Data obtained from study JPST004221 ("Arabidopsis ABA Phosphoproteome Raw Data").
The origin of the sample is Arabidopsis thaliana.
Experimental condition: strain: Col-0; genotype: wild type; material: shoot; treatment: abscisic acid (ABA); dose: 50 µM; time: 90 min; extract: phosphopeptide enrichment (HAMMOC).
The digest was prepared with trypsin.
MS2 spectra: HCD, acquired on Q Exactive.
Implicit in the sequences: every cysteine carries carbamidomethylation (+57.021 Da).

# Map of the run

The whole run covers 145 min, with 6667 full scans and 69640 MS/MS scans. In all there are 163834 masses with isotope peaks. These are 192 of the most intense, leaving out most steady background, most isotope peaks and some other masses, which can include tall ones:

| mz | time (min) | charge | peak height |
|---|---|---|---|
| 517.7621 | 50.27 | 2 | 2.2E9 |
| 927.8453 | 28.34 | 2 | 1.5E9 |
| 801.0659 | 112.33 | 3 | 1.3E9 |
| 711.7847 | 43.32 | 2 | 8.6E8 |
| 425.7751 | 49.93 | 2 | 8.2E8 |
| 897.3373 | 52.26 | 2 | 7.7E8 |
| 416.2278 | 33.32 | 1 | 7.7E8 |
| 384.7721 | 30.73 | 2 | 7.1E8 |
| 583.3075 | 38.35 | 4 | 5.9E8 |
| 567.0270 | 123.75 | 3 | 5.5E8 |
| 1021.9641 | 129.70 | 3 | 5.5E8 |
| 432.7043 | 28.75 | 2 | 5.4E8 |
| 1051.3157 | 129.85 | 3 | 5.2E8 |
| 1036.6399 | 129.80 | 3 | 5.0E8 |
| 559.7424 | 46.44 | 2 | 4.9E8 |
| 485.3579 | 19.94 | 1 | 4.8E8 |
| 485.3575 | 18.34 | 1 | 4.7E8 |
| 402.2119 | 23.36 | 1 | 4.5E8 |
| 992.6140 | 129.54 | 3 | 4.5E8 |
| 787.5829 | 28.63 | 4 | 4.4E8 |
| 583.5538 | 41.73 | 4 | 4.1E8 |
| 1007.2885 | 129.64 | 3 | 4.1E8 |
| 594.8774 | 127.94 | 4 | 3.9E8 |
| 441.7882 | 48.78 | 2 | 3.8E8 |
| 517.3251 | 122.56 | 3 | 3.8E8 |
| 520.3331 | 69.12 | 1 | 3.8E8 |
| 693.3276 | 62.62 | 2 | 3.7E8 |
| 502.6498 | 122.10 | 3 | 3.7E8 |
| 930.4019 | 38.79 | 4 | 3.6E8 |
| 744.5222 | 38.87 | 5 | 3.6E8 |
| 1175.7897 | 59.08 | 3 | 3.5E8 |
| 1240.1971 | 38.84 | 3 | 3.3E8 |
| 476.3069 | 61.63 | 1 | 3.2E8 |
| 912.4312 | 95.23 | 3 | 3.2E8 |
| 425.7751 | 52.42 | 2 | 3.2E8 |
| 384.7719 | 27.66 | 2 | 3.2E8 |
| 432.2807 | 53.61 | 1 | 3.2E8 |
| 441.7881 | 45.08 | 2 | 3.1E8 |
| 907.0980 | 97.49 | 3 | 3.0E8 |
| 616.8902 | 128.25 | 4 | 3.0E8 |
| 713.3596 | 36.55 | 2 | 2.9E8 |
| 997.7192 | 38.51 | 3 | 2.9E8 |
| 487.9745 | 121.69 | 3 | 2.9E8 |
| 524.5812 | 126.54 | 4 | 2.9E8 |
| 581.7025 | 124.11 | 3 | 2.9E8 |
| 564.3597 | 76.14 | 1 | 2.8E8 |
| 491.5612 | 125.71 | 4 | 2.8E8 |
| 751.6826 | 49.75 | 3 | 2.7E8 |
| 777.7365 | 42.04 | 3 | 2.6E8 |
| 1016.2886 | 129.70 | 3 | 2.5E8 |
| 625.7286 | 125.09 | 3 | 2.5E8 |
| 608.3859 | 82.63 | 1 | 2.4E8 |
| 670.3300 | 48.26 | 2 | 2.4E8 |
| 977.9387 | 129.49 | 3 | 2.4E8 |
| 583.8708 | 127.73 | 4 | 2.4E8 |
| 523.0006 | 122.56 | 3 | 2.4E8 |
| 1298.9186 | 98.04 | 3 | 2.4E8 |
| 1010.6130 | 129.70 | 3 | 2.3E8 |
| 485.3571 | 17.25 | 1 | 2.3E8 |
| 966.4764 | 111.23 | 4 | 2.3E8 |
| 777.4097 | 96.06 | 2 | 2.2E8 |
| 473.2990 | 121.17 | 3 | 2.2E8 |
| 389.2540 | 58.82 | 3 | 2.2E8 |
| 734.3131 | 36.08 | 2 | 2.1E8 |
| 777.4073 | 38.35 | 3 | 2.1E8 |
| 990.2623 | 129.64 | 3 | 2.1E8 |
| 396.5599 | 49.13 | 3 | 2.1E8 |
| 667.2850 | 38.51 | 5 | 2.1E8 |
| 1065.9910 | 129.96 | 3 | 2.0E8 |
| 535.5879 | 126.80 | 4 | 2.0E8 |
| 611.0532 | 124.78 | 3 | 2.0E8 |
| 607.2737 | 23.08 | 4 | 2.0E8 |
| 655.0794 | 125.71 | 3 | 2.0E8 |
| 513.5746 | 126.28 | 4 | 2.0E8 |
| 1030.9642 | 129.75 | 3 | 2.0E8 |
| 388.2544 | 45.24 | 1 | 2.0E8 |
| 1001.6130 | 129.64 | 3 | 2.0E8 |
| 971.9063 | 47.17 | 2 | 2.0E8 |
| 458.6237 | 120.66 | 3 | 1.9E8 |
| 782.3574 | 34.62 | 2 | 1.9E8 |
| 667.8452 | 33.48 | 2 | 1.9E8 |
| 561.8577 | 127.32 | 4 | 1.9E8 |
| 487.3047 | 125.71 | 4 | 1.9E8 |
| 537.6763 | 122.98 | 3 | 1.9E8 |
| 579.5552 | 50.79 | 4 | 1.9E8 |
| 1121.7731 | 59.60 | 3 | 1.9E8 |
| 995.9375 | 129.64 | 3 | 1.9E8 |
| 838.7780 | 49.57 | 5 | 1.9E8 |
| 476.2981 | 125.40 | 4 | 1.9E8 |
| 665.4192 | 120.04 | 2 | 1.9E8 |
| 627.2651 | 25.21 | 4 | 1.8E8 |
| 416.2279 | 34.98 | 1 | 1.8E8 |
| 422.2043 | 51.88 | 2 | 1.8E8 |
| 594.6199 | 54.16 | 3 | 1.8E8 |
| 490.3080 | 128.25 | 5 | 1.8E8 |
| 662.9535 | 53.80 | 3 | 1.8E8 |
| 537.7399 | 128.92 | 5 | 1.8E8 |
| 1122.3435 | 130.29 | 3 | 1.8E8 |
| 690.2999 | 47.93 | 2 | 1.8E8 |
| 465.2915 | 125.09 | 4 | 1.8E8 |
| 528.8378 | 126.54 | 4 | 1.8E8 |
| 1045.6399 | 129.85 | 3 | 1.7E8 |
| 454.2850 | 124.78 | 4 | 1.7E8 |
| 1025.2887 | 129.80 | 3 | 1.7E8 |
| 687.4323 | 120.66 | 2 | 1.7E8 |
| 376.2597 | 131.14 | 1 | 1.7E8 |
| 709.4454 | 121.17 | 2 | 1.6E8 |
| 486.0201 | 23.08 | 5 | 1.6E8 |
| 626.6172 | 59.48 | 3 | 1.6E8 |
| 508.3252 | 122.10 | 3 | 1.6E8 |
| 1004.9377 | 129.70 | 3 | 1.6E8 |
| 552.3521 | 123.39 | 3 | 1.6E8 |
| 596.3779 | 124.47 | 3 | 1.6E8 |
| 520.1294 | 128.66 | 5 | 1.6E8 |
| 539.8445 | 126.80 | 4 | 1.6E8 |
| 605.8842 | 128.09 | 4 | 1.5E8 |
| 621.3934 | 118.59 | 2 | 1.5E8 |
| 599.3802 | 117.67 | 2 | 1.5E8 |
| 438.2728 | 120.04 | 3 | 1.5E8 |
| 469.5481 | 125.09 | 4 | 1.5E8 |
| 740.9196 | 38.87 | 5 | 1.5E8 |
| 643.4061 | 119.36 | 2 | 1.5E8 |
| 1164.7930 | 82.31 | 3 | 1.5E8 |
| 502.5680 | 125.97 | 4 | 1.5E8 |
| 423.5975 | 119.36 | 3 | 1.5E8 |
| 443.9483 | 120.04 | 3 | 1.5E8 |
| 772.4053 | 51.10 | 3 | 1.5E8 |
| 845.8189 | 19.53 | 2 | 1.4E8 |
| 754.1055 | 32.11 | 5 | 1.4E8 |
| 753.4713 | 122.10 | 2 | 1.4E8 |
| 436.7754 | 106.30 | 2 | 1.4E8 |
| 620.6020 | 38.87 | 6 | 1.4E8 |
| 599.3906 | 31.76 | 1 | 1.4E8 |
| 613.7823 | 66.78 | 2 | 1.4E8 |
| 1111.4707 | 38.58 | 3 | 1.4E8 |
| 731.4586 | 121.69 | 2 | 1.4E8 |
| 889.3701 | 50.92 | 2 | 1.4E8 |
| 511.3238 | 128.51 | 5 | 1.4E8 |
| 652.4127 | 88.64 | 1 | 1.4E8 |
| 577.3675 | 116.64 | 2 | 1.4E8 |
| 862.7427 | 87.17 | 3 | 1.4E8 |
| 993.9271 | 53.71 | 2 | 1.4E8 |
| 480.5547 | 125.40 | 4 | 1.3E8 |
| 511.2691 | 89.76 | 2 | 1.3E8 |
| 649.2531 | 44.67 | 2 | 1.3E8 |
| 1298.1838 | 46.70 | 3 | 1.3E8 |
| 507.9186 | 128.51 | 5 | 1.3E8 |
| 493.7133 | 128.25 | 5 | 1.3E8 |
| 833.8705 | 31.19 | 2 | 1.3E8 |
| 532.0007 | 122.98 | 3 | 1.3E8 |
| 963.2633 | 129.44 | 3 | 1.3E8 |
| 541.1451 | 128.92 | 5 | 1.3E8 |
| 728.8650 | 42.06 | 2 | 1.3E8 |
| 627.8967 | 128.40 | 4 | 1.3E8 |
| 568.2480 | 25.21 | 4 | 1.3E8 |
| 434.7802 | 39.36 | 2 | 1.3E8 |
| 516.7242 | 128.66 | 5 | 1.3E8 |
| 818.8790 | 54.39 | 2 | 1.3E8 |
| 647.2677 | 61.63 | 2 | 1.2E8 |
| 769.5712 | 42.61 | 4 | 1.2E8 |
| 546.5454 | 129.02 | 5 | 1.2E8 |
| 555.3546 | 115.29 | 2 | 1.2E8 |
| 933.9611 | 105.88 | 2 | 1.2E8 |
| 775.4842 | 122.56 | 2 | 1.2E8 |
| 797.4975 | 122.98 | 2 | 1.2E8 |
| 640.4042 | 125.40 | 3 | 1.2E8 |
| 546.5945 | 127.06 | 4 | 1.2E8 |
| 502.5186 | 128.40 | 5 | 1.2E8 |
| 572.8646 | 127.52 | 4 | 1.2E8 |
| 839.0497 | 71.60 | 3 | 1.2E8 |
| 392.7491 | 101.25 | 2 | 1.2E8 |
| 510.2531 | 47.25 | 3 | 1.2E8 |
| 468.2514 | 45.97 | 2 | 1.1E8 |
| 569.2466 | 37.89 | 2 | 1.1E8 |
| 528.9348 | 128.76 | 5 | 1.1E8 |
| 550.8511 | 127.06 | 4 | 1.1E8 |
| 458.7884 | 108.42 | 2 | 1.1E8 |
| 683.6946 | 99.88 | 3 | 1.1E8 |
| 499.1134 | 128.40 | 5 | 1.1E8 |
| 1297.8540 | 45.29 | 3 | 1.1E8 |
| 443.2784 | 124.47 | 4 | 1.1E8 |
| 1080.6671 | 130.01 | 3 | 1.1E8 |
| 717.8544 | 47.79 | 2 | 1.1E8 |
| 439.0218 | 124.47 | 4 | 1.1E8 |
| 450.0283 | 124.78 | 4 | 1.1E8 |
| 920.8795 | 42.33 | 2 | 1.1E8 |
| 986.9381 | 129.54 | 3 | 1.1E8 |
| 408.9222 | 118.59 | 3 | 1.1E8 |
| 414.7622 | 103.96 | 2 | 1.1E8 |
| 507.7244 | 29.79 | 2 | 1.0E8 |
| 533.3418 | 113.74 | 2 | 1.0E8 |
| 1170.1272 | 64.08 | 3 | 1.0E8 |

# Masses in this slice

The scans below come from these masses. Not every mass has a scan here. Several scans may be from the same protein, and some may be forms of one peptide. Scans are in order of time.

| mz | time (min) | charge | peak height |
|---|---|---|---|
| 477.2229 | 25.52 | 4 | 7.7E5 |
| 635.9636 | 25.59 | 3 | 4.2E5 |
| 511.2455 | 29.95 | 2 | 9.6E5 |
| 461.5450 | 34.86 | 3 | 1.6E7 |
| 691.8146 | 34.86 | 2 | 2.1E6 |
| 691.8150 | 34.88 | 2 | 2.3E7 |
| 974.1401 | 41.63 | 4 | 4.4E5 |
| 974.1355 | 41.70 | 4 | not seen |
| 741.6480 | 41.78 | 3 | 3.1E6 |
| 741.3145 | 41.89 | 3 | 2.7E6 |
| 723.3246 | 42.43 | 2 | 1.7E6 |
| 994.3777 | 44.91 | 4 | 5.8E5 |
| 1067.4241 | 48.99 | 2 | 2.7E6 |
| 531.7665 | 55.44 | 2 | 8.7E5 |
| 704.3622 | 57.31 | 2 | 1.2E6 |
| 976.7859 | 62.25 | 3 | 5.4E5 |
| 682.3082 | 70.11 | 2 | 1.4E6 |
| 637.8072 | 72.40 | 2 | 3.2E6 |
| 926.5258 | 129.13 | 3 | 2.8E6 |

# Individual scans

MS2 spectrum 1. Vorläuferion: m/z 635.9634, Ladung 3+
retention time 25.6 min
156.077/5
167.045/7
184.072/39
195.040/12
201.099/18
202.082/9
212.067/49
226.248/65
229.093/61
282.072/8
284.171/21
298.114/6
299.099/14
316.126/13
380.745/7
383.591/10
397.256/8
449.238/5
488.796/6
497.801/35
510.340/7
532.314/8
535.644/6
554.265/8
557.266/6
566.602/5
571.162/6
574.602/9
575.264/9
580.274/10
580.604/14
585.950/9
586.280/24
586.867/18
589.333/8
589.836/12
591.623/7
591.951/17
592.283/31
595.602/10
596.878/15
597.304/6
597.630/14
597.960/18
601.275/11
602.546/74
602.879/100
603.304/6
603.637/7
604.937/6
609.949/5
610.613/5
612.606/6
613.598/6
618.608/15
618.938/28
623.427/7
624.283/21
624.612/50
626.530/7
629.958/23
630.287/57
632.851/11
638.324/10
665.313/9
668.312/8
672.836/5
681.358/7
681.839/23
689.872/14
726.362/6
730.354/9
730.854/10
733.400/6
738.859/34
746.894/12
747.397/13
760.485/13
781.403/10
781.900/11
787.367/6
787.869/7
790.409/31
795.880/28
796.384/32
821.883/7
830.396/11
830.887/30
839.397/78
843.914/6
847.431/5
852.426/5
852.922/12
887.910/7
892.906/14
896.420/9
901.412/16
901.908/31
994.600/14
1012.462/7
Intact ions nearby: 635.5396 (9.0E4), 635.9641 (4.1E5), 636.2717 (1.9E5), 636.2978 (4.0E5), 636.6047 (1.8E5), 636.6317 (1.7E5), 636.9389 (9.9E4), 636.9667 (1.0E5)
Assignment: NNSNNSNS(ph)PHHLLLHK (99%)
Protein: At5g55210 (MCO15.16, Q9FLP2)
Annotated peaks: y14 2+ at 839.397; b2 at 229.093; p-NH3 3+ at 630.287; b2-NH3 at 212.067; internal NS-H2O at 184.072; y8 2+ at 497.801; y12 2+ at 738.859; y13 2+ M+1 at 796.384; y14-H3PO4 2+ at 790.409; y14-NH3 2+ at 830.887; y13 2+ at 795.880; p-H2O 3+ at 629.958; y11 2+ at 681.839; y2 at 284.171; a2 at 201.099; y12-H3PO4 2+ at 689.872; y8 at 994.600; b3-NH3 at 299.099; y13-H3PO4 2+ M+1 at 747.397; b3 at 316.126; y6 at 760.485; y13-H3PO4 2+ at 746.894; y11-H3PO4 2+ at 632.851; y14-H2O 2+ at 830.396; y10 2+ at 638.324; y12-NH3 2+ M+1 at 730.854; internal NS at 202.082; y12-NH3 2+ at 730.354; y15 2+ at 896.420; y3 at 397.256; y9-H3PO4 2+ at 532.314; y10-H3PO4 2+ at 589.333; y13-NH3 2+ M+1 at 787.869; y4 at 510.340; p-H3PO4 3+ M+1 at 603.637; y5 at 623.427; y6 2+ at 380.745; y15-NH3 2+ at 887.910; y13-NH3 2+ at 787.367; p-H3PO4 3+ at 603.304; b3-H2O at 298.114; y11-H2O 2+ at 672.836; y15-H3PO4 2+ at 847.431

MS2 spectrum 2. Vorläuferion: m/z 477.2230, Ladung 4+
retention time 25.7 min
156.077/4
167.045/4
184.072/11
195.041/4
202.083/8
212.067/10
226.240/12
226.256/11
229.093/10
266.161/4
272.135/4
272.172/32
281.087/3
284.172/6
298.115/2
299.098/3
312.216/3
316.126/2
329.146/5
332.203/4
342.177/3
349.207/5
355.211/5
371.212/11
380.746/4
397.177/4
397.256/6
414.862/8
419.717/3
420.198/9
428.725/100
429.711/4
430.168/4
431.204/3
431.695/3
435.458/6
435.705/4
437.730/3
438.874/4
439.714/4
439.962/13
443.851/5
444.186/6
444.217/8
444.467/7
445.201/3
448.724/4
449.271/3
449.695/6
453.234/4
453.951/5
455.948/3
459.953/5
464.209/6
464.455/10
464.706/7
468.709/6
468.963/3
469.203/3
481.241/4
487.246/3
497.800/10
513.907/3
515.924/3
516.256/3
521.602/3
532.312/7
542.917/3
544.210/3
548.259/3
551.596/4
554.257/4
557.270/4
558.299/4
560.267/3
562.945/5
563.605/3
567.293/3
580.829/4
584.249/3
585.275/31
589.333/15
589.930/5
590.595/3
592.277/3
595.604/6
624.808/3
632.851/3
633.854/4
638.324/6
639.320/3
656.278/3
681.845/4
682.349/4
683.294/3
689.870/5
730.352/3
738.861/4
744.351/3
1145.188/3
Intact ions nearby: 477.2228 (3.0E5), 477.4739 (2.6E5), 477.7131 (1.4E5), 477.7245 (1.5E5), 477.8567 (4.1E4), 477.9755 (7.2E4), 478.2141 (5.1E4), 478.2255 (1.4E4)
The same neutral mass as scan 1, at another charge and at about the same time. Recurring here: scan 1's b3, y2, y3, y6 2+, y8 2+, y10 2+, y11 2+ and y12 2+.
Assignment: NNSNNSNS(ph)PHHLLLHK (99%)
Protein: At5g55210 (MCO15.16, Q9FLP2)
Annotated peaks: y10-H3PO4 2+ at 589.333; b2-NH3 at 212.067; y8 2+ at 497.800; b2 at 229.093; y9-H3PO4 2+ at 532.312; y10 2+ at 638.324; y2 at 284.172; y3 at 397.256; y12-H3PO4 2+ at 689.870; y2-H2O at 266.161; y12 2+ at 738.861; y11 2+ M+1 at 682.349; y6 2+ at 380.746; y8 3+ at 332.203; b4 at 430.168; y11 2+ at 681.845; y11-H3PO4 2+ at 632.851; y12-NH3 2+ at 730.352; y5 2+ at 312.216; b3-NH3 at 299.098; y7 2+ at 449.271; b5 at 544.210; b3-H2O at 298.115; b3 at 316.126

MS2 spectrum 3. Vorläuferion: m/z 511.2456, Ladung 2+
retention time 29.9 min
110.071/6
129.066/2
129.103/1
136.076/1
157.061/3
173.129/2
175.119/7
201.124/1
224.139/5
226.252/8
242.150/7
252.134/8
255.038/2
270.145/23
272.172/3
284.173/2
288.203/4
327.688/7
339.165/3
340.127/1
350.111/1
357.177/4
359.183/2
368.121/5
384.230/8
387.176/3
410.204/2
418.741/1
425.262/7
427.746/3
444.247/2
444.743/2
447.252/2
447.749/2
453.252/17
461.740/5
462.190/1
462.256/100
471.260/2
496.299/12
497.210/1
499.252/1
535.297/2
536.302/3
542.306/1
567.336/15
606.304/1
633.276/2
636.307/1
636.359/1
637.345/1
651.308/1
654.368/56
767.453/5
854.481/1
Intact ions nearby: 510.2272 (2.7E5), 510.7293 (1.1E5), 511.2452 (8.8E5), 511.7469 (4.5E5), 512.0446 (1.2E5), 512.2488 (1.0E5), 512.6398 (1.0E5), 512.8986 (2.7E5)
Assignment: S(ph)SLSAAHLR (85%); SS(ph)LSAAHLR (15%)
Protein: Transcription factor TCP15 (TCP15, Q9C9L2)
Annotated peaks for the first candidate: p-H3PO4 2+ at 462.256; y6 at 654.368; b3-H3PO4 at 270.145; y5 at 567.336; y4 at 496.299; y7 2+ at 384.230; y1 at 175.119; y6 2+ at 327.688; y3 at 425.262; imm(H) at 110.071; y7 at 767.453; b3 at 368.121; y2 at 288.203; b4-H3PO4 at 357.177; b2-H3PO4 at 157.061; y8 2+ at 427.746; b2 at 255.038; internal SL-CO at 173.129; y5 2+ at 284.173; y6-NH3 at 637.345; b3-H2O at 350.111; y8 at 854.481; y8-H2O 2+ at 418.741; internal SL at 201.124; b7-H3PO4 at 636.307; y6-H2O at 636.359; a3 at 340.127; b6-H3PO4 at 499.252

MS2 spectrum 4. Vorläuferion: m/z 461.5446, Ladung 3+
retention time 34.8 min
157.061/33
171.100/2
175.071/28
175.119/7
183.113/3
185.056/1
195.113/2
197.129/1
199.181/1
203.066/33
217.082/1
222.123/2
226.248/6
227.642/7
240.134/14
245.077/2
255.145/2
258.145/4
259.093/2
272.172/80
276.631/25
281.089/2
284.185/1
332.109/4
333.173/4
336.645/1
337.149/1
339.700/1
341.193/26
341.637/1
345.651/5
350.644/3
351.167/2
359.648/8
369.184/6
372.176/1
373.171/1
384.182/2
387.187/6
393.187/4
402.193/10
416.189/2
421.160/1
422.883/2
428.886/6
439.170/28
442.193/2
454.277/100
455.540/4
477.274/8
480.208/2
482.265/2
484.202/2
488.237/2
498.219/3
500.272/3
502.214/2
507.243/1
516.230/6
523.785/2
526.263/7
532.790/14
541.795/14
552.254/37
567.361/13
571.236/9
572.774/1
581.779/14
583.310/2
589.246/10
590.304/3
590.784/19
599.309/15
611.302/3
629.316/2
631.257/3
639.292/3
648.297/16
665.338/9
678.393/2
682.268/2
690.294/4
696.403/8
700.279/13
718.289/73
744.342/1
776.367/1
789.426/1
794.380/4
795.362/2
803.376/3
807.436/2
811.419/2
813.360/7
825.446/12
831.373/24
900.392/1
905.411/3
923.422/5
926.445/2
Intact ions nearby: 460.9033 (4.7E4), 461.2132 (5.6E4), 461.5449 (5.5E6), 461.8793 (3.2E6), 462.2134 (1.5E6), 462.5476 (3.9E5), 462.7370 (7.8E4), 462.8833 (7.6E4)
Assignment: SDEKEEILS(ph)PR (99%)
Protein: Expressed protein (At2g34310, O80780)
Annotated peaks: y4-H3PO4 at 454.277; y2 at 272.172; b6 at 718.289; y4 at 552.254; b2 at 203.066; a2 at 175.071; y3 at 439.170; y3-H3PO4 at 341.193; y4 2+ at 276.631; b7 at 831.373; y9 2+ at 590.784; y10 2+ at 648.297; y10-H3PO4 2+ at 599.309; y9-H3PO4 2+ at 541.795; internal EK-H2O at 240.134; y9-H2O 2+ at 581.779; y5-H3PO4 at 567.361; b6-H2O at 700.279; y7-H3PO4 at 825.446; b5 at 589.246; b5-H2O at 571.236; y5 at 665.338; y6-H3PO4 at 696.403; b6 2+ at 359.648; y8-H3PO4 2+ at 477.274; y8 2+ at 526.263; y1 at 175.119; y4-H3PO4 2+ at 227.642; b7-H2O at 813.360; internal EKEE at 516.230; internal EKE at 387.187; p-H3PO4 3+ at 428.886; y7 at 923.422; y5 2+ at 333.173; y6 at 794.380; p-H2O 3+ at 455.540; internal EK at 258.145; b3 at 332.109; a6 at 690.294; b6-H2O 2+ at 350.644; a7 at 803.376; y7-H2O at 905.411; internal KEEI at 500.272; y10-H2O 2+ at 639.292; b4-H2O at 442.193; y3-H3PO4 2+ at 171.100; internal DEKE at 502.214; internal LS(ph) at 281.089; internal EE at 259.093; b7 2+ at 416.189; b8-H2O at 926.445; y2-NH3 at 255.145; internal DE at 245.077; y6-H2O at 776.367; y5-H3PO4 2+ at 284.185; internal EEI at 372.176; internal DEK at 373.171; b9-H3PO4 2+ at 507.243; y3-H2O at 421.160; internal DE-CO at 217.082; b2-H2O at 185.056

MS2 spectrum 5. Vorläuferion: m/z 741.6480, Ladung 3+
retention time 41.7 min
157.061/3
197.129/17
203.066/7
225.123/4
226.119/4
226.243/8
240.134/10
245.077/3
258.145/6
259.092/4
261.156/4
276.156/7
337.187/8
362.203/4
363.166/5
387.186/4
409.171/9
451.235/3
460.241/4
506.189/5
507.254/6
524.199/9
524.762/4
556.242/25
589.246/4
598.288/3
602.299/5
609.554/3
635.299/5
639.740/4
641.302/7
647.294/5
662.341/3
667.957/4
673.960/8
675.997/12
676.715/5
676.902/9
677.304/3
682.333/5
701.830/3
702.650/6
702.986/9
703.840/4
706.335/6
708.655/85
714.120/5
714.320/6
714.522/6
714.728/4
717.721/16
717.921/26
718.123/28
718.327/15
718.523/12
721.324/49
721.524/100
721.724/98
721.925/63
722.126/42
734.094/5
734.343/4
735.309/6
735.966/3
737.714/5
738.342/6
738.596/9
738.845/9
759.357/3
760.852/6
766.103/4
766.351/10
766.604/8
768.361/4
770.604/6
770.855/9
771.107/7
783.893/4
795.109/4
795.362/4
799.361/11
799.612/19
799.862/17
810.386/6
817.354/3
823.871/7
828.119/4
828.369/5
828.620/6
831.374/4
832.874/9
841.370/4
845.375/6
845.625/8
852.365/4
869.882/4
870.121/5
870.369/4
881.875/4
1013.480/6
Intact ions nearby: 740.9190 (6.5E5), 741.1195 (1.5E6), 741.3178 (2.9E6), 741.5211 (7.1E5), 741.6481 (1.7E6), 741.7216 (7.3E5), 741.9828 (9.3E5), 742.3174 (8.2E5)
Assignment: SDEKEEILS(ph)PRS(ph)AEETNK isolated at M+1 (80%); SDEKEEILS(ph)PRSAEET(ph)NK isolated at M+1 (5%)
Protein: Expressed protein (At2g34310, O80780)
Annotated peaks for the first candidate: p-H3PO4 3+ at 708.655; y14-H3PO4 2+ at 832.874; y16 3+ at 673.960; b2 at 203.066; y9-H3PO4 2+ at 507.254; p-H2O 3+ at 735.309; b9-H3PO4 at 1013.480; y11-H3PO4 2+ at 647.294; y2 at 261.156; y13-H3PO4 2+ at 768.361; y3 at 362.203; y14 2+ at 881.875; b5 at 589.246; b7 at 831.374; y12-H3PO4 2+ at 703.840; y10 2+ at 639.740; y13 2+ at 817.354

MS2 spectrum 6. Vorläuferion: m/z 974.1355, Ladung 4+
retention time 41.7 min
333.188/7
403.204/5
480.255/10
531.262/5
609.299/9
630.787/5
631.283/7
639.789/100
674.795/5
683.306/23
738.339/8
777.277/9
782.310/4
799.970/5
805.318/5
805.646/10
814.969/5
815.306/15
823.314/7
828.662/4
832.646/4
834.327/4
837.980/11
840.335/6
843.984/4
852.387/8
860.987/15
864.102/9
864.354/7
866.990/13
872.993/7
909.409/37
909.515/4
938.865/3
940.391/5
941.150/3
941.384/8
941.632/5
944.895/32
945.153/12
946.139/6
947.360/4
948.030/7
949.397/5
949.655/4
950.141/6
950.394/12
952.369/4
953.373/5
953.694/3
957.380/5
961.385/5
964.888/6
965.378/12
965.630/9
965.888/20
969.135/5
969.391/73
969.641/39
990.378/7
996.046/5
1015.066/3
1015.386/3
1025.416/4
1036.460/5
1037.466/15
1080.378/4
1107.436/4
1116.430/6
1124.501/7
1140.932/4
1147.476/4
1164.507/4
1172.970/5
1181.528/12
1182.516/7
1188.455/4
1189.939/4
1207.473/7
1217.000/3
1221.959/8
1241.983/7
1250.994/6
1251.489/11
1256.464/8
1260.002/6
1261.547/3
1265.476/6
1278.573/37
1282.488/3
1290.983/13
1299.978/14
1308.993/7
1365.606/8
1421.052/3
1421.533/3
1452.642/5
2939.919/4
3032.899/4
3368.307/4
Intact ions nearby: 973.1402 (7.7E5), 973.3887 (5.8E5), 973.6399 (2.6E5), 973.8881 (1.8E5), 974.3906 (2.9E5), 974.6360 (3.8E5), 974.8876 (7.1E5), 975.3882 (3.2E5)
Assignment: GFNGHGHDEHGS(ph)QDERDSDGNLSSPGSQGNEEFGTR (45%); GFNGHGHDEHGSQDERDS(ph)DGNLSSPGSQGNEEFGTR (40%)
Protein: Expressed protein (At2g34310, O80780)
Annotated peaks for the first candidate: y12 2+ at 639.789; p-H2O 4+ at 969.641; y12 at 1278.573; y8 at 909.409; y13 2+ at 683.306; y9 at 1037.466; b24-NH3 2+ at 1299.978; y11 at 1181.528; y4 at 480.255; y5 at 609.299; b23-NH3 2+ at 1256.464; y6 at 738.339; y13 at 1365.606; y7 at 852.387; y10 at 1124.501; y12-NH3 2+ at 631.283; y3 at 333.188; y12-H2O 2+ at 630.787; y13-NH3 2+ at 674.795; y14 at 1452.642; y11-NH3 at 1164.507; p-H3PO4 4+ at 949.655; y12-NH3 at 1261.547

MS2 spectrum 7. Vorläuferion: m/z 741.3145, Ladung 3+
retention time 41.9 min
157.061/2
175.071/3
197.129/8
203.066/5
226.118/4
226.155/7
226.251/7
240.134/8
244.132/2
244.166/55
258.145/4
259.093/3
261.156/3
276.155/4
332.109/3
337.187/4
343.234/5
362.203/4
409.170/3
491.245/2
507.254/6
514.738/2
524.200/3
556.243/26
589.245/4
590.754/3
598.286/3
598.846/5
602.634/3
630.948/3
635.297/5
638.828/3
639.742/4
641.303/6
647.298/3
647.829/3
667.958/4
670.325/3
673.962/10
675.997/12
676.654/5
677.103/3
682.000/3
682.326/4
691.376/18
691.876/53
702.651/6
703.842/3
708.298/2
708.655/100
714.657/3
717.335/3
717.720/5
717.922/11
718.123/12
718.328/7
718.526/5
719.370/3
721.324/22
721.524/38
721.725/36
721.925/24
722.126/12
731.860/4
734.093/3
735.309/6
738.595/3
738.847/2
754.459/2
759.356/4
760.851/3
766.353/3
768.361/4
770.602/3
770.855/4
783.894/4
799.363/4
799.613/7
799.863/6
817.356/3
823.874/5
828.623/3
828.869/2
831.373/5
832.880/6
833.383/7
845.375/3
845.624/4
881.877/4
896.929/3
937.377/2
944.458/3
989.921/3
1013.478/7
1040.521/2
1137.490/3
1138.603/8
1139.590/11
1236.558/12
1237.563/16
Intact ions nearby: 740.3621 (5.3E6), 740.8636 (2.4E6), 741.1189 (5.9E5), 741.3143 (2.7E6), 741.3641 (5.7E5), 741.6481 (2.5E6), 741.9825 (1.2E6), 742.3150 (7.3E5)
Compared with scan 4, the neutral mass is about 839.31 Da heavier. Shared peaks include that scan's b2, b3, b5 and b7.
Assignment: SDEKEEILS(ph)PRS(ph)AEETNK (99%)
Protein: Expressed protein (At2g34310, O80780)
Annotated peaks: p-H3PO4 3+ at 708.655; y9 2+ at 556.243; y16 3+ at 673.962; y14-H3PO4 2+ M+1 at 833.383; b9-H3PO4 at 1013.478; y14-H3PO4 2+ at 832.880; p-H2O 3+ at 735.309; y9-H3PO4 2+ at 507.254; b2 at 203.066; b7 at 831.373; y3 at 362.203; b5 at 589.245; y10 2+ at 639.742; y13-H3PO4 2+ at 768.361; y10-H3PO4 2+ at 590.754; y2 at 261.156; b3 at 332.109; y11-H3PO4 2+ at 647.298; y15-H3PO4 2+ at 896.929; b8 at 944.458; y12-H3PO4 2+ at 703.842; y15 3+ at 630.948; a2 at 175.071; y4 at 491.245; y2-NH3 at 244.132

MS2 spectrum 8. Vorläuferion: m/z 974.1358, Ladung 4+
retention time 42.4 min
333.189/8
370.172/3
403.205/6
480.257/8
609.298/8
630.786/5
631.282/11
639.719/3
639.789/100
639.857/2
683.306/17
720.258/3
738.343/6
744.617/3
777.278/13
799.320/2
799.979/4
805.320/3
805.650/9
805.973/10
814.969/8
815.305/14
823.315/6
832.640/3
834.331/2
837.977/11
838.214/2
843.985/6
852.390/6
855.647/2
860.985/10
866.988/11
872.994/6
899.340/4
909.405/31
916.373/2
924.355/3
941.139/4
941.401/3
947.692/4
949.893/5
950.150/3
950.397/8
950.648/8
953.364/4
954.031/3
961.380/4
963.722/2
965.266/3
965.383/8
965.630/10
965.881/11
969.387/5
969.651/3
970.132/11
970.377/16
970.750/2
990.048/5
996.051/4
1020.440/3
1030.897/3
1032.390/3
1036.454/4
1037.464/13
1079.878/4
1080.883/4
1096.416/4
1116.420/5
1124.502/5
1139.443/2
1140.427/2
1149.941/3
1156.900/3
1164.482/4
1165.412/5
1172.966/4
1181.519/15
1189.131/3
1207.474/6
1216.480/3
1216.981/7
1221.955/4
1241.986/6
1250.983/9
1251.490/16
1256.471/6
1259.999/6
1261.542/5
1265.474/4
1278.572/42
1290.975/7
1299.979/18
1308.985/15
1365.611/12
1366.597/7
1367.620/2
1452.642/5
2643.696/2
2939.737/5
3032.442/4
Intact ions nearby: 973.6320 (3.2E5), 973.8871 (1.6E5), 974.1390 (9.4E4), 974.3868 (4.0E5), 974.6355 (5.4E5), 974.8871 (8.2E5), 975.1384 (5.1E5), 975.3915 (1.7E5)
Assignment: GFNGHGHDEHGS(ph)QDERDSDGNLSSPGSQGNEEFGTR (45%); GFNGHGHDEHGSQDERDS(ph)DGNLSSPGSQGNEEFGTR (45%)
Protein: Expressed protein (At2g34310, O80780)
Annotated peaks for the first candidate: y12 2+ at 639.789; y12 at 1278.572; y8 at 909.405; b24-NH3 2+ at 1299.979; y13 2+ at 683.306; y11 at 1181.519; y9 at 1037.464; y13 at 1365.611; y12-NH3 2+ at 631.282; y5 at 609.298; y3 at 333.189; y4 at 480.257; y6 at 738.343; b23-NH3 2+ at 1256.471; y7 at 852.390; y14 at 1452.642; y12-H2O 2+ at 630.786; y10 at 1124.502; y12-NH3 at 1261.542; internal PGSQ at 370.172; y9-NH3 at 1020.440

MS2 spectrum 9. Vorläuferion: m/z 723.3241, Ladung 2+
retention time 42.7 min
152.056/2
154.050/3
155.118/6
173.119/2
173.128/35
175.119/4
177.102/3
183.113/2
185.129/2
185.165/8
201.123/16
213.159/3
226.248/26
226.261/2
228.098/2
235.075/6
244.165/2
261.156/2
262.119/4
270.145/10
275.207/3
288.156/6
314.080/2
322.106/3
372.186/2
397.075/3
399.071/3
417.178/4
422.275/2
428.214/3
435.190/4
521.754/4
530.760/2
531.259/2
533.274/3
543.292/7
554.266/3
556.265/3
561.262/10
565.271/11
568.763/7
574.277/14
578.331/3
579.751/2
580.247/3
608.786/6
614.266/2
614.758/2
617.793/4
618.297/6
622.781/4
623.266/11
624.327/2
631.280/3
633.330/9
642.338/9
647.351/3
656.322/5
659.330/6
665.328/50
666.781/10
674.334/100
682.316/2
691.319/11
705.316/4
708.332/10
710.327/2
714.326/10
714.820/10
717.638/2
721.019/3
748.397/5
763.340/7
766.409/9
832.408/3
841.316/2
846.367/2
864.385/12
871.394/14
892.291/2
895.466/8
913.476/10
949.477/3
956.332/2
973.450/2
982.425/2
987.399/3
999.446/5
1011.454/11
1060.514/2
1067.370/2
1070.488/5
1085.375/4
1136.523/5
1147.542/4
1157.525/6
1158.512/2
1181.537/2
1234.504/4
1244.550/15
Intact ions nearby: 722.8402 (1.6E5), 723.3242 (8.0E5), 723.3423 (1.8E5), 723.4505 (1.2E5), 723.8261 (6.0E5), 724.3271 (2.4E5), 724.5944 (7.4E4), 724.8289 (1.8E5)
Assignment: LSSM(ox)FTSSS(ph)FKK (50%); LSSM(ox)FTSS(ph)SFKK (35%); LSSM(ox)FTS(ph)SSFKK (10%)
Protein: DNA polymerase alpha catalytic subunit (POLA, Q9FHA3)
Annotated peaks for the first candidate: p-H3PO4 2+ at 674.334; a2 at 173.128; b2 at 201.123; y10-H3PO4 2+ at 574.277; y7 at 864.385; p-CH4SO 2+ at 691.319; y8 at 1011.454; y10 2+ at 623.266; y11 2+ at 666.781; y8-H3PO4 at 913.476; b3-H2O at 270.145; y7-H3PO4 at 766.409; y6 at 763.340; internal SM(ox) at 235.075; y11-H3PO4 2+ M+1 at 618.297; b3 at 288.156; b4-H2O at 417.178; y11-H3PO4 2+ at 617.793; y10-H3PO4 at 1147.542; b4 at 435.190; y5-H3PO4 at 578.331; y2 at 275.207; internal SSM(ox) at 322.106; y9 2+ M+1 at 580.247; y7-H2O at 846.367; y10-H2O 2+ at 614.266; y3 at 422.275; y9-H3PO4 2+ M+1 at 531.259; y9 2+ at 579.751; y9-H3PO4 at 1060.514; y9-H3PO4 2+ at 530.760; b2-H2O at 183.113; y10-NH3 2+ at 614.758
Looks chimeric with: SISSAQYFGDQNK, 2+, precursor 722.84. Ions: y2 at 261.156; y5 at 561.262; y6 at 708.332; y7 at 871.394; y9 at 1070.488; y10 at 1157.525; y11 at 1244.550

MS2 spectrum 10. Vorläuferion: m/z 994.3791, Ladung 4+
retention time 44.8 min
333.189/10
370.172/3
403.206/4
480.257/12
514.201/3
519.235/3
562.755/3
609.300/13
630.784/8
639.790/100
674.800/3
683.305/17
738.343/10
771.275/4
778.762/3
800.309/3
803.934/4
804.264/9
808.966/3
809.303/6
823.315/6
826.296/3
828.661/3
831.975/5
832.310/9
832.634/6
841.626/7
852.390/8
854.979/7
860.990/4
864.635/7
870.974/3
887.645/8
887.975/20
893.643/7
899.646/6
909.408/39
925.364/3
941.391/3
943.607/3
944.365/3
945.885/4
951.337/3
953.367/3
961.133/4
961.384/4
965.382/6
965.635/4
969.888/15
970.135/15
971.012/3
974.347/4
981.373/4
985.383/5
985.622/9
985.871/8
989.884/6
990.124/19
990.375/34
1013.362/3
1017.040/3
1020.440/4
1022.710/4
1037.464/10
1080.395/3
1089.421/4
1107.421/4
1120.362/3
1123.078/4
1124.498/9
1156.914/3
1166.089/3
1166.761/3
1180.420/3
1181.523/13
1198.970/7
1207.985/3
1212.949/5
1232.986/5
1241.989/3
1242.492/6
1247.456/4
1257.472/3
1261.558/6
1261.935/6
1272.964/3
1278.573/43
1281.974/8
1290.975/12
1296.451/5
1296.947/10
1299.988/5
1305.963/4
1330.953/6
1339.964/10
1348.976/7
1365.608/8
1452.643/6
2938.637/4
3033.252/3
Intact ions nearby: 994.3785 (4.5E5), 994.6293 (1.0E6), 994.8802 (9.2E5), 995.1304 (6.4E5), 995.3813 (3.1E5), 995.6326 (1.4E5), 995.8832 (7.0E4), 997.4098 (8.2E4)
Assignment: GFN(deam)GHGHDEHGS(ph)QDERDS(ph)DGNLSSPGSQGNEEFGTR (90%)
Protein: Expressed protein (At2g34310, O80780)
Annotated peaks: y12 2+ at 639.790; y12 at 1278.573; y8 at 909.408; p-NH3 4+ M+1 at 990.375; p-NH3 4+ at 990.124; y13 2+ at 683.305; p-H3PO4 4+ M+1 at 970.135; p-H3PO4 4+ at 969.888; y11 at 1181.523; y5 at 609.300; y4 at 480.257; y3 at 333.189; y9 at 1037.464; y6 at 738.343; b24-H2O 2+ at 1339.964; b23-NH3 2+ at 1296.947; y10 at 1124.498; b21 3+ M+1 at 804.264; y12-H2O 2+ at 630.784; y13 at 1365.608; y7 at 852.390; b22 3+ at 841.626; b24 2+ at 1348.976; b24 3+ at 899.646; b8 at 823.315; y12-NH3 at 1261.558; y14 at 1452.643; b22 2+ at 1261.935; p-H2O 4+ at 989.884; b24-H3PO4 2+ at 1299.988; b22-H3PO4 2+ at 1212.949; b23-H2O 2+ at 1296.451; b28 3+ at 1022.710; b21 3+ at 803.934; y9-NH3 at 1020.440; b10 at 1089.421; b5 at 514.201; y9 2+ at 519.235; y34 3+ at 1257.472; y13-NH3 2+ at 674.800; internal PGSQ at 370.172; y10 2+ at 562.755; b14 2+ at 778.762; b18-H3PO4 2+ at 1013.362

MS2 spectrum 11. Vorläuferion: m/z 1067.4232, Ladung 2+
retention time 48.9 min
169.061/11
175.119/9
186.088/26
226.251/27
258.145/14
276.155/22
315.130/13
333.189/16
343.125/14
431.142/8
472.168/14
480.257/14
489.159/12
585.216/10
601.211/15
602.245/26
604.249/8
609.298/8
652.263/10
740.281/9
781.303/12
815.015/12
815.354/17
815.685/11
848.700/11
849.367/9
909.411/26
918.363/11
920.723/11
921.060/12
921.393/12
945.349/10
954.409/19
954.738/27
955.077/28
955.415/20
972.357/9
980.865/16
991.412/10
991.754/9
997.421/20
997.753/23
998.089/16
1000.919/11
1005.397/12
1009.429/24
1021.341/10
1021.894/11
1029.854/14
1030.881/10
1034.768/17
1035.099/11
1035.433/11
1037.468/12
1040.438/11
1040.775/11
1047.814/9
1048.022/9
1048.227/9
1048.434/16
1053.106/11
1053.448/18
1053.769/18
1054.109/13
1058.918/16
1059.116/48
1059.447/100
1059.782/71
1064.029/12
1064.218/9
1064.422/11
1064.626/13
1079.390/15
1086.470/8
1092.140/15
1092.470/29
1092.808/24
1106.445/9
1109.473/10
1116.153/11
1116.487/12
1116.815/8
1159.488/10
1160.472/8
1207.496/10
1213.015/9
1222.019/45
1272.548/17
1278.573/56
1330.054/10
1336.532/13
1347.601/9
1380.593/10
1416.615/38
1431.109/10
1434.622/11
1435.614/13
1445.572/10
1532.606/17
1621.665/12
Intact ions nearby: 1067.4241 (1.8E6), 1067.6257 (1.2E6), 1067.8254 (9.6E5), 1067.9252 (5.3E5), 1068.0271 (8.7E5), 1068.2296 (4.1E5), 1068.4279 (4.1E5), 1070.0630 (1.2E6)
Compared with scan 10, this peptide measures about 1840.66 Da lighter. Shared peaks include that scan's y3, y4, y5, y8, y9 and y12.
Assignment: DSDGNLSS(ph)PGSQGNEEFGTR (98%)
Protein: Expressed protein (At2g34310, O80780)
Annotated peaks: y12 at 1278.573; y8 at 909.411; b6 at 602.245; y14 at 1532.606; y3 at 333.189; p-NH3 2+ at 1058.918; y4 at 480.257; y14-H3PO4 M+1 at 1435.614; b5 at 489.159; y9 at 1037.468; y14-H3PO4 at 1434.622; b6-NH3 at 585.216; y13 at 1445.572; y1 at 175.119; y13-H3PO4 at 1347.601; y5 at 609.298

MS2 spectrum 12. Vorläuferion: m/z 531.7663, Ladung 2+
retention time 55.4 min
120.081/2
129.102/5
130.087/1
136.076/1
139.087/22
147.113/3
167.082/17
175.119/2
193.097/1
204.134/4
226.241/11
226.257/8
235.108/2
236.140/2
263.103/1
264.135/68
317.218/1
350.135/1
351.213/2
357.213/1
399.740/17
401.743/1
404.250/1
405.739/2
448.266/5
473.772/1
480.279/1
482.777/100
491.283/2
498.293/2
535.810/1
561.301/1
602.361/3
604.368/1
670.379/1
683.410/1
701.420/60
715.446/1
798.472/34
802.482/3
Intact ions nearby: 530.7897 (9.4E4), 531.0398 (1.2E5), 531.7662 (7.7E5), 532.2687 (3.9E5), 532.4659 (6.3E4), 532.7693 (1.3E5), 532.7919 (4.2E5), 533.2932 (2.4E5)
Assignment: S(ph)PPPLSSLGK (99%)
Protein: Expressed protein (At2g34310, O80780)
Annotated peaks: p-H3PO4 2+ at 482.777; b3-H3PO4 at 264.135; y7 at 701.420; y8 at 798.472; y8 2+ at 399.740; b2-H3PO4 at 167.082; y9 2+ at 448.266; y1-H2O at 129.102; y2 at 204.134; y1 at 147.113; y5 at 491.283; y7 2+ at 351.213; internal PLSSL at 498.293; b6-H3PO4 at 561.301; y4 at 404.250; y6 at 604.368; y3 at 317.218; y1-NH3 at 130.087; y7-H2O at 683.410

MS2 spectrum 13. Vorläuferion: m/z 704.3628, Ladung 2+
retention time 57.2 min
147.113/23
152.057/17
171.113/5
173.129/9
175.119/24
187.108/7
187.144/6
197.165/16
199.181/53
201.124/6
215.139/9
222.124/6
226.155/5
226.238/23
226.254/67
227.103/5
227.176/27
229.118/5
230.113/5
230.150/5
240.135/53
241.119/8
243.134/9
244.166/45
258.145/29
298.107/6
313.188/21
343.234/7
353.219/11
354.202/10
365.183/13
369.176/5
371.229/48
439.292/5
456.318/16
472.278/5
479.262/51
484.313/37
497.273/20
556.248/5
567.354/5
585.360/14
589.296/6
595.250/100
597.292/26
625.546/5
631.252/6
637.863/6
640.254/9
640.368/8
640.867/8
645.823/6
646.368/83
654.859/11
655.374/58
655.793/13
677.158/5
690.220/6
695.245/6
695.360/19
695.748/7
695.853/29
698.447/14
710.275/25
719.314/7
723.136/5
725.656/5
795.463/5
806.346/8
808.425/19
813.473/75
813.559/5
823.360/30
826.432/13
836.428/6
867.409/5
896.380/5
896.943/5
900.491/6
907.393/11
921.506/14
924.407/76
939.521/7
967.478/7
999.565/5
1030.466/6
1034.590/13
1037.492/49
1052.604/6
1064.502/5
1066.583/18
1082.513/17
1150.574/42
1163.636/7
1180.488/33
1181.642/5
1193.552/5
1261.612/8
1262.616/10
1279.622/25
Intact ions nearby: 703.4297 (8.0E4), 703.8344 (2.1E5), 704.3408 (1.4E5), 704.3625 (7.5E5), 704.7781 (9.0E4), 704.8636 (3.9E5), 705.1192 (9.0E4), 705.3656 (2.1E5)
Assignment: KEIITLDPSS(ph)PK (95%)
Protein: RRM domain-containing protein (AXX17_At1g61970, A0A178WJ97)
Annotated peaks: y5 at 595.250; y8 at 924.407; b7 at 813.473; p-H3PO4 2+ at 655.374; b2-H2O at 240.135; internal II-CO at 199.181; y9 at 1037.492; b3 at 371.229; y2 at 244.166; y10 at 1150.574; b4 at 484.313; y7 at 823.360; p-NH3 2+ at 695.853; b2 at 258.145; internal II at 227.176; y11 at 1279.622; y6 at 710.275; y1 at 147.113; y3-H3PO4 at 313.188; y5-H3PO4 at 497.273; p-H2O 2+ at 695.360; b10-H3PO4 at 1066.583; a4 at 456.318; b6 at 698.447; b5 at 585.360; y8-H3PO4 at 826.432; b3-H2O at 353.219; b11 M+1 at 1262.616; b3-NH3 at 354.202; internal EI at 243.134; internal IT at 215.139; b11 at 1261.612; b2-NH3 at 241.119; a3 at 343.234; b11-H3PO4 at 1163.636; y9-H3PO4 at 939.521; internal IT-CO at 187.144; internal LD-CO at 201.124; y10-H3PO4 at 1052.604; b7-H2O at 795.463; y2-H2O at 226.155; y11-H3PO4 at 1181.642; a2 at 230.150; internal LD at 229.118; b5-H2O at 567.354

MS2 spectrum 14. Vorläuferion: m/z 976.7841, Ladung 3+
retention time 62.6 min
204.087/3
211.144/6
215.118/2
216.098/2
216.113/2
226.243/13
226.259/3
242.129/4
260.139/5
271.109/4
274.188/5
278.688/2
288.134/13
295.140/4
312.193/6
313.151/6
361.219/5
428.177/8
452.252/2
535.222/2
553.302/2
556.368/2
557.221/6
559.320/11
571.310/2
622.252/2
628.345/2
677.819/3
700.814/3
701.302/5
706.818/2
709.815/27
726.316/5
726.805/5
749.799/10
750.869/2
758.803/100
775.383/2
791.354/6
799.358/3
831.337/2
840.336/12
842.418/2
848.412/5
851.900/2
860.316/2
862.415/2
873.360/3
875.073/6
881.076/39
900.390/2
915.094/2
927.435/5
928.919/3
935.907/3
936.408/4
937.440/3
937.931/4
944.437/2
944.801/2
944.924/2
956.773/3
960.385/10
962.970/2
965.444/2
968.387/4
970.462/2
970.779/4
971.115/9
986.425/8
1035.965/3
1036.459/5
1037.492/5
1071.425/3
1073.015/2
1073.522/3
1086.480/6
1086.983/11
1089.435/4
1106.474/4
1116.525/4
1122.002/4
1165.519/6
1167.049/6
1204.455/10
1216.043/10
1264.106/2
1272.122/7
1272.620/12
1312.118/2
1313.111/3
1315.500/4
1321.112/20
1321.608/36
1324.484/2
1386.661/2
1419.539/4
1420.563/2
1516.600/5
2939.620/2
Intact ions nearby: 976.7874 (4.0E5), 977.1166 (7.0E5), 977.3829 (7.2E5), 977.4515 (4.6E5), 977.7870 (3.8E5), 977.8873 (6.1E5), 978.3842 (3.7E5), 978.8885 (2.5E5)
Assignment: WTPLTSATVTASDANGSGETEES(ph)PKRR (70%); WTPLTSATVTASDANGS(ph)GETEESPKRR (10%); WTPLTSATVTASDANGSGET(ph)EESPKRR (5%)
Protein: At5g55210 (MCO15.16, Q9FLP2)
Annotated peaks for the first candidate: y25 3+ at 881.076; y25 2+ M+1 at 1321.608; y25 2+ at 1321.112; b2 at 288.134; y25-H3PO4 2+ M+1 at 1272.620; y20 2+ M+1 at 1086.983; y23 2+ at 1216.043; p-NH3 3+ at 971.115; y18 2+ at 986.425; y25-H3PO4 2+ at 1272.122; y22 2+ at 1165.519; internal TPL at 312.193; y23-H3PO4 2+ at 1167.049; y20 2+ at 1086.480; a2 at 260.139; y20-H3PO4 2+ at 1037.492; y19 2+ M+1 at 1036.459; p-H2O 3+ at 970.779; y22-H3PO4 2+ at 1116.525; y21 2+ at 1122.002; y17 2+ M+1 at 936.408; y21-H3PO4 2+ M+1 at 1073.522; y18-H3PO4 2+ at 937.440; y14 2+ at 799.358; y19 2+ at 1035.965; y17 2+ at 935.907; y21-H3PO4 2+ at 1073.015; y4 at 556.368; y16 2+ at 900.390; y4 2+ at 278.688; y12 2+ at 706.818; internal PLTSAT at 571.310; y25-H2O 2+ at 1312.118

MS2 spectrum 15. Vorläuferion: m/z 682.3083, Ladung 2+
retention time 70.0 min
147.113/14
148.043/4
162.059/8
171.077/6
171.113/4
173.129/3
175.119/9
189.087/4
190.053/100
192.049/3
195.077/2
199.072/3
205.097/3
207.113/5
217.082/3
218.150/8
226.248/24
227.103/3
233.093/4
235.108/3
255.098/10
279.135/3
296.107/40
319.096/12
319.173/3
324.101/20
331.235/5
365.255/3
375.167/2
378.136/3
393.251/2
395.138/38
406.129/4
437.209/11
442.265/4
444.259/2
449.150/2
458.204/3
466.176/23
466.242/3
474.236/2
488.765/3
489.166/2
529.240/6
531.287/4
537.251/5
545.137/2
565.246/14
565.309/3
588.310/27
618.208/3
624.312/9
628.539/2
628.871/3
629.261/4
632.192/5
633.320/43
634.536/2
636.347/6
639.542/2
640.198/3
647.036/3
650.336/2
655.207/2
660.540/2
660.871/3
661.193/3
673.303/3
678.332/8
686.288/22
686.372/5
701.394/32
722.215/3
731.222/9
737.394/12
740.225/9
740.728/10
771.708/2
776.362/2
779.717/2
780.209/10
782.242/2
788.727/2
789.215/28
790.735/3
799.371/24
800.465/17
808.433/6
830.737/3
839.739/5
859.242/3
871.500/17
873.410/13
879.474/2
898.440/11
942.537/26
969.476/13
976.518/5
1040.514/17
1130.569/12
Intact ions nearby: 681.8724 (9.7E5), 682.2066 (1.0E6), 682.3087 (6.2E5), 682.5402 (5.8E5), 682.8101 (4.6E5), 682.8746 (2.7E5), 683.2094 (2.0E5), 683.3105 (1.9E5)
Assignment: YS(ph)GPAATAVFSGR (90%)
Protein: At5g55210 (MCO15.16, Q9FLP2)
Annotated peaks: p-H3PO4 2+ at 633.320; y7 at 737.394; y1 at 175.119; y8 at 808.433; b6-H3PO4 at 529.240; y6 at 636.347; y10 at 976.518; b2-H3PO4 at 233.093; p-H2O 2+ at 673.303; y4 at 466.242; y5 at 565.309; y10 2+ at 488.765; b5-H3PO4 at 458.204; y3 at 319.173; y9 at 879.474

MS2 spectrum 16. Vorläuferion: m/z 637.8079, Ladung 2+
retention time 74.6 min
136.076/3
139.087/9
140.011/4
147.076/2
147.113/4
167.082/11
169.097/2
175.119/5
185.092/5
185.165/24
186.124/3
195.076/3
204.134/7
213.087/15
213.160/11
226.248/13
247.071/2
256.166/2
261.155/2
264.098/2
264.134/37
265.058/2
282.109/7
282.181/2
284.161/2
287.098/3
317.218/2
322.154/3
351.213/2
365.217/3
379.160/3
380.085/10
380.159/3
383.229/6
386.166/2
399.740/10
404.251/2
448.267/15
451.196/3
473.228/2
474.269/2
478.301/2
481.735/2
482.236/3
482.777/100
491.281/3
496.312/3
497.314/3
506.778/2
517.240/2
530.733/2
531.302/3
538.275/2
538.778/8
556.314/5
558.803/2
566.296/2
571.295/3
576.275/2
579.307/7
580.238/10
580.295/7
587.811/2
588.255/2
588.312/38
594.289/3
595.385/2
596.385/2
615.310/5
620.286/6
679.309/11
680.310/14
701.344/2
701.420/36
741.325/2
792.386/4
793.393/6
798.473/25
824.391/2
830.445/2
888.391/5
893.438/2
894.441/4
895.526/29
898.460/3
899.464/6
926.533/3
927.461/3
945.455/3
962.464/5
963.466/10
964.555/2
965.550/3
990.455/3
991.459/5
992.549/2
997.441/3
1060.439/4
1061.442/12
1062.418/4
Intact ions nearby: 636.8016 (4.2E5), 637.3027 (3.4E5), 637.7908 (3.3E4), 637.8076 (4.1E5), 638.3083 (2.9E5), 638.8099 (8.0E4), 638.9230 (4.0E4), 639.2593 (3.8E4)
Relative to scan 12, the neutral mass is about 212.08 Da heavier. Recurring here: that scan's y3, y4, y5, y7, y7 2+, y8, y8 2+ and y9 2+.
Assignment: DPS(ph)PPPLSSLGK (99%)
Protein: Expressed protein (At2g34310, O80780)
Annotated peaks: y10-H3PO4 2+ at 482.777; y7 at 701.420; y9 at 895.526; y8 at 798.473; b2 at 213.087; y9 2+ at 448.267; b3 at 380.085; y8 2+ at 399.740; y11 2+ at 580.295; b3-H3PO4 at 282.109; y2 at 204.134; a2 at 185.092; y1 at 147.113; b2-H2O at 195.076; y5 at 491.281; y11-H3PO4 2+ at 531.302; y2-H2O at 186.124; b4-H3PO4 at 379.160; y10-H3PO4 at 964.555; y3 at 317.218; y7 2+ at 351.213; y4 at 404.251; internal PS(ph) at 265.058

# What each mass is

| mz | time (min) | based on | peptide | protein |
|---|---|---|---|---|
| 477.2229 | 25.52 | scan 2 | NNSNNSNS(ph)PHHLLLHK | MCO15.16 |
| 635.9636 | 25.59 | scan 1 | NNSNNSNS(ph)PHHLLLHK | MCO15.16 |
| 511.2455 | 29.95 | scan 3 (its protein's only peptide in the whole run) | S(ph)SLSAAHLR (site uncertain) | TCP15 (rests on one peptide) |
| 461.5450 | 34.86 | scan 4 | SDEKEEILS(ph)PR | Expressed protein (O80780) |
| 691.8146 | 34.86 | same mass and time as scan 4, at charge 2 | SDEKEEILS(ph)PR | Expressed protein (O80780) |
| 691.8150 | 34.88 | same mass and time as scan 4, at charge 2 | SDEKEEILS(ph)PR | Expressed protein (O80780) |
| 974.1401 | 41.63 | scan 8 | GFNGHGHDEHGS(ph)QDERDSDGNLSSPGSQGNEEFGTR (site uncertain) | Expressed protein (O80780) |
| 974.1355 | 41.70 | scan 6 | GFNGHGHDEHGS(ph)QDERDSDGNLSSPGSQGNEEFGTR (site uncertain) | Expressed protein (O80780) |
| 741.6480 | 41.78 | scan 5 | SDEKEEILS(ph)PRS(ph)AEETNK isolated at M+1 (site uncertain) | Expressed protein (O80780) |
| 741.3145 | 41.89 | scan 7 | SDEKEEILS(ph)PRS(ph)AEETNK | Expressed protein (O80780) |
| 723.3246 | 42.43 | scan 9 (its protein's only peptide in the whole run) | LSSM(ox)FTSSS(ph)FKK (site uncertain) | POLA (rests on one peptide) |
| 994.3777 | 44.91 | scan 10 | GFN(deam)GHGHDEHGS(ph)QDERDS(ph)DGNLSSPGSQGNEEFGTR | Expressed protein (O80780) |
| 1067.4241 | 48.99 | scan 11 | DSDGNLSS(ph)PGSQGNEEFGTR | Expressed protein (O80780) |
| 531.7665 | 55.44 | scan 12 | S(ph)PPPLSSLGK | Expressed protein (O80780) |
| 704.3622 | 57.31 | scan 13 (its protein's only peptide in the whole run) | KEIITLDPSS(ph)PK | RRM domain-containing protein (A0A178WJ97) (rests on one peptide) |
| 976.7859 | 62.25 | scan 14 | WTPLTSATVTASDANGSGETEES(ph)PKRR (site uncertain) | MCO15.16 |
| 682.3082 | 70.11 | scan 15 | YS(ph)GPAATAVFSGR | MCO15.16 |
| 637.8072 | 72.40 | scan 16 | DPS(ph)PPPLSSLGK | Expressed protein (O80780) |
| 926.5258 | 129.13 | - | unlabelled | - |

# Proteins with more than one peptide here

- Scans 1, 2, 14 and 15: 3 peptides of At5g55210 (MCO15.16, Q9FLP2). These scans cover residues 15-27 and 55-97 of its 168 residues.
- Scans 4, 5, 6, 7, 8, 10, 11, 12 and 16: 6 peptides of Expressed protein (At2g34310, O80780). These scans cover residues 29-76 and 179-196 of its 242 residues.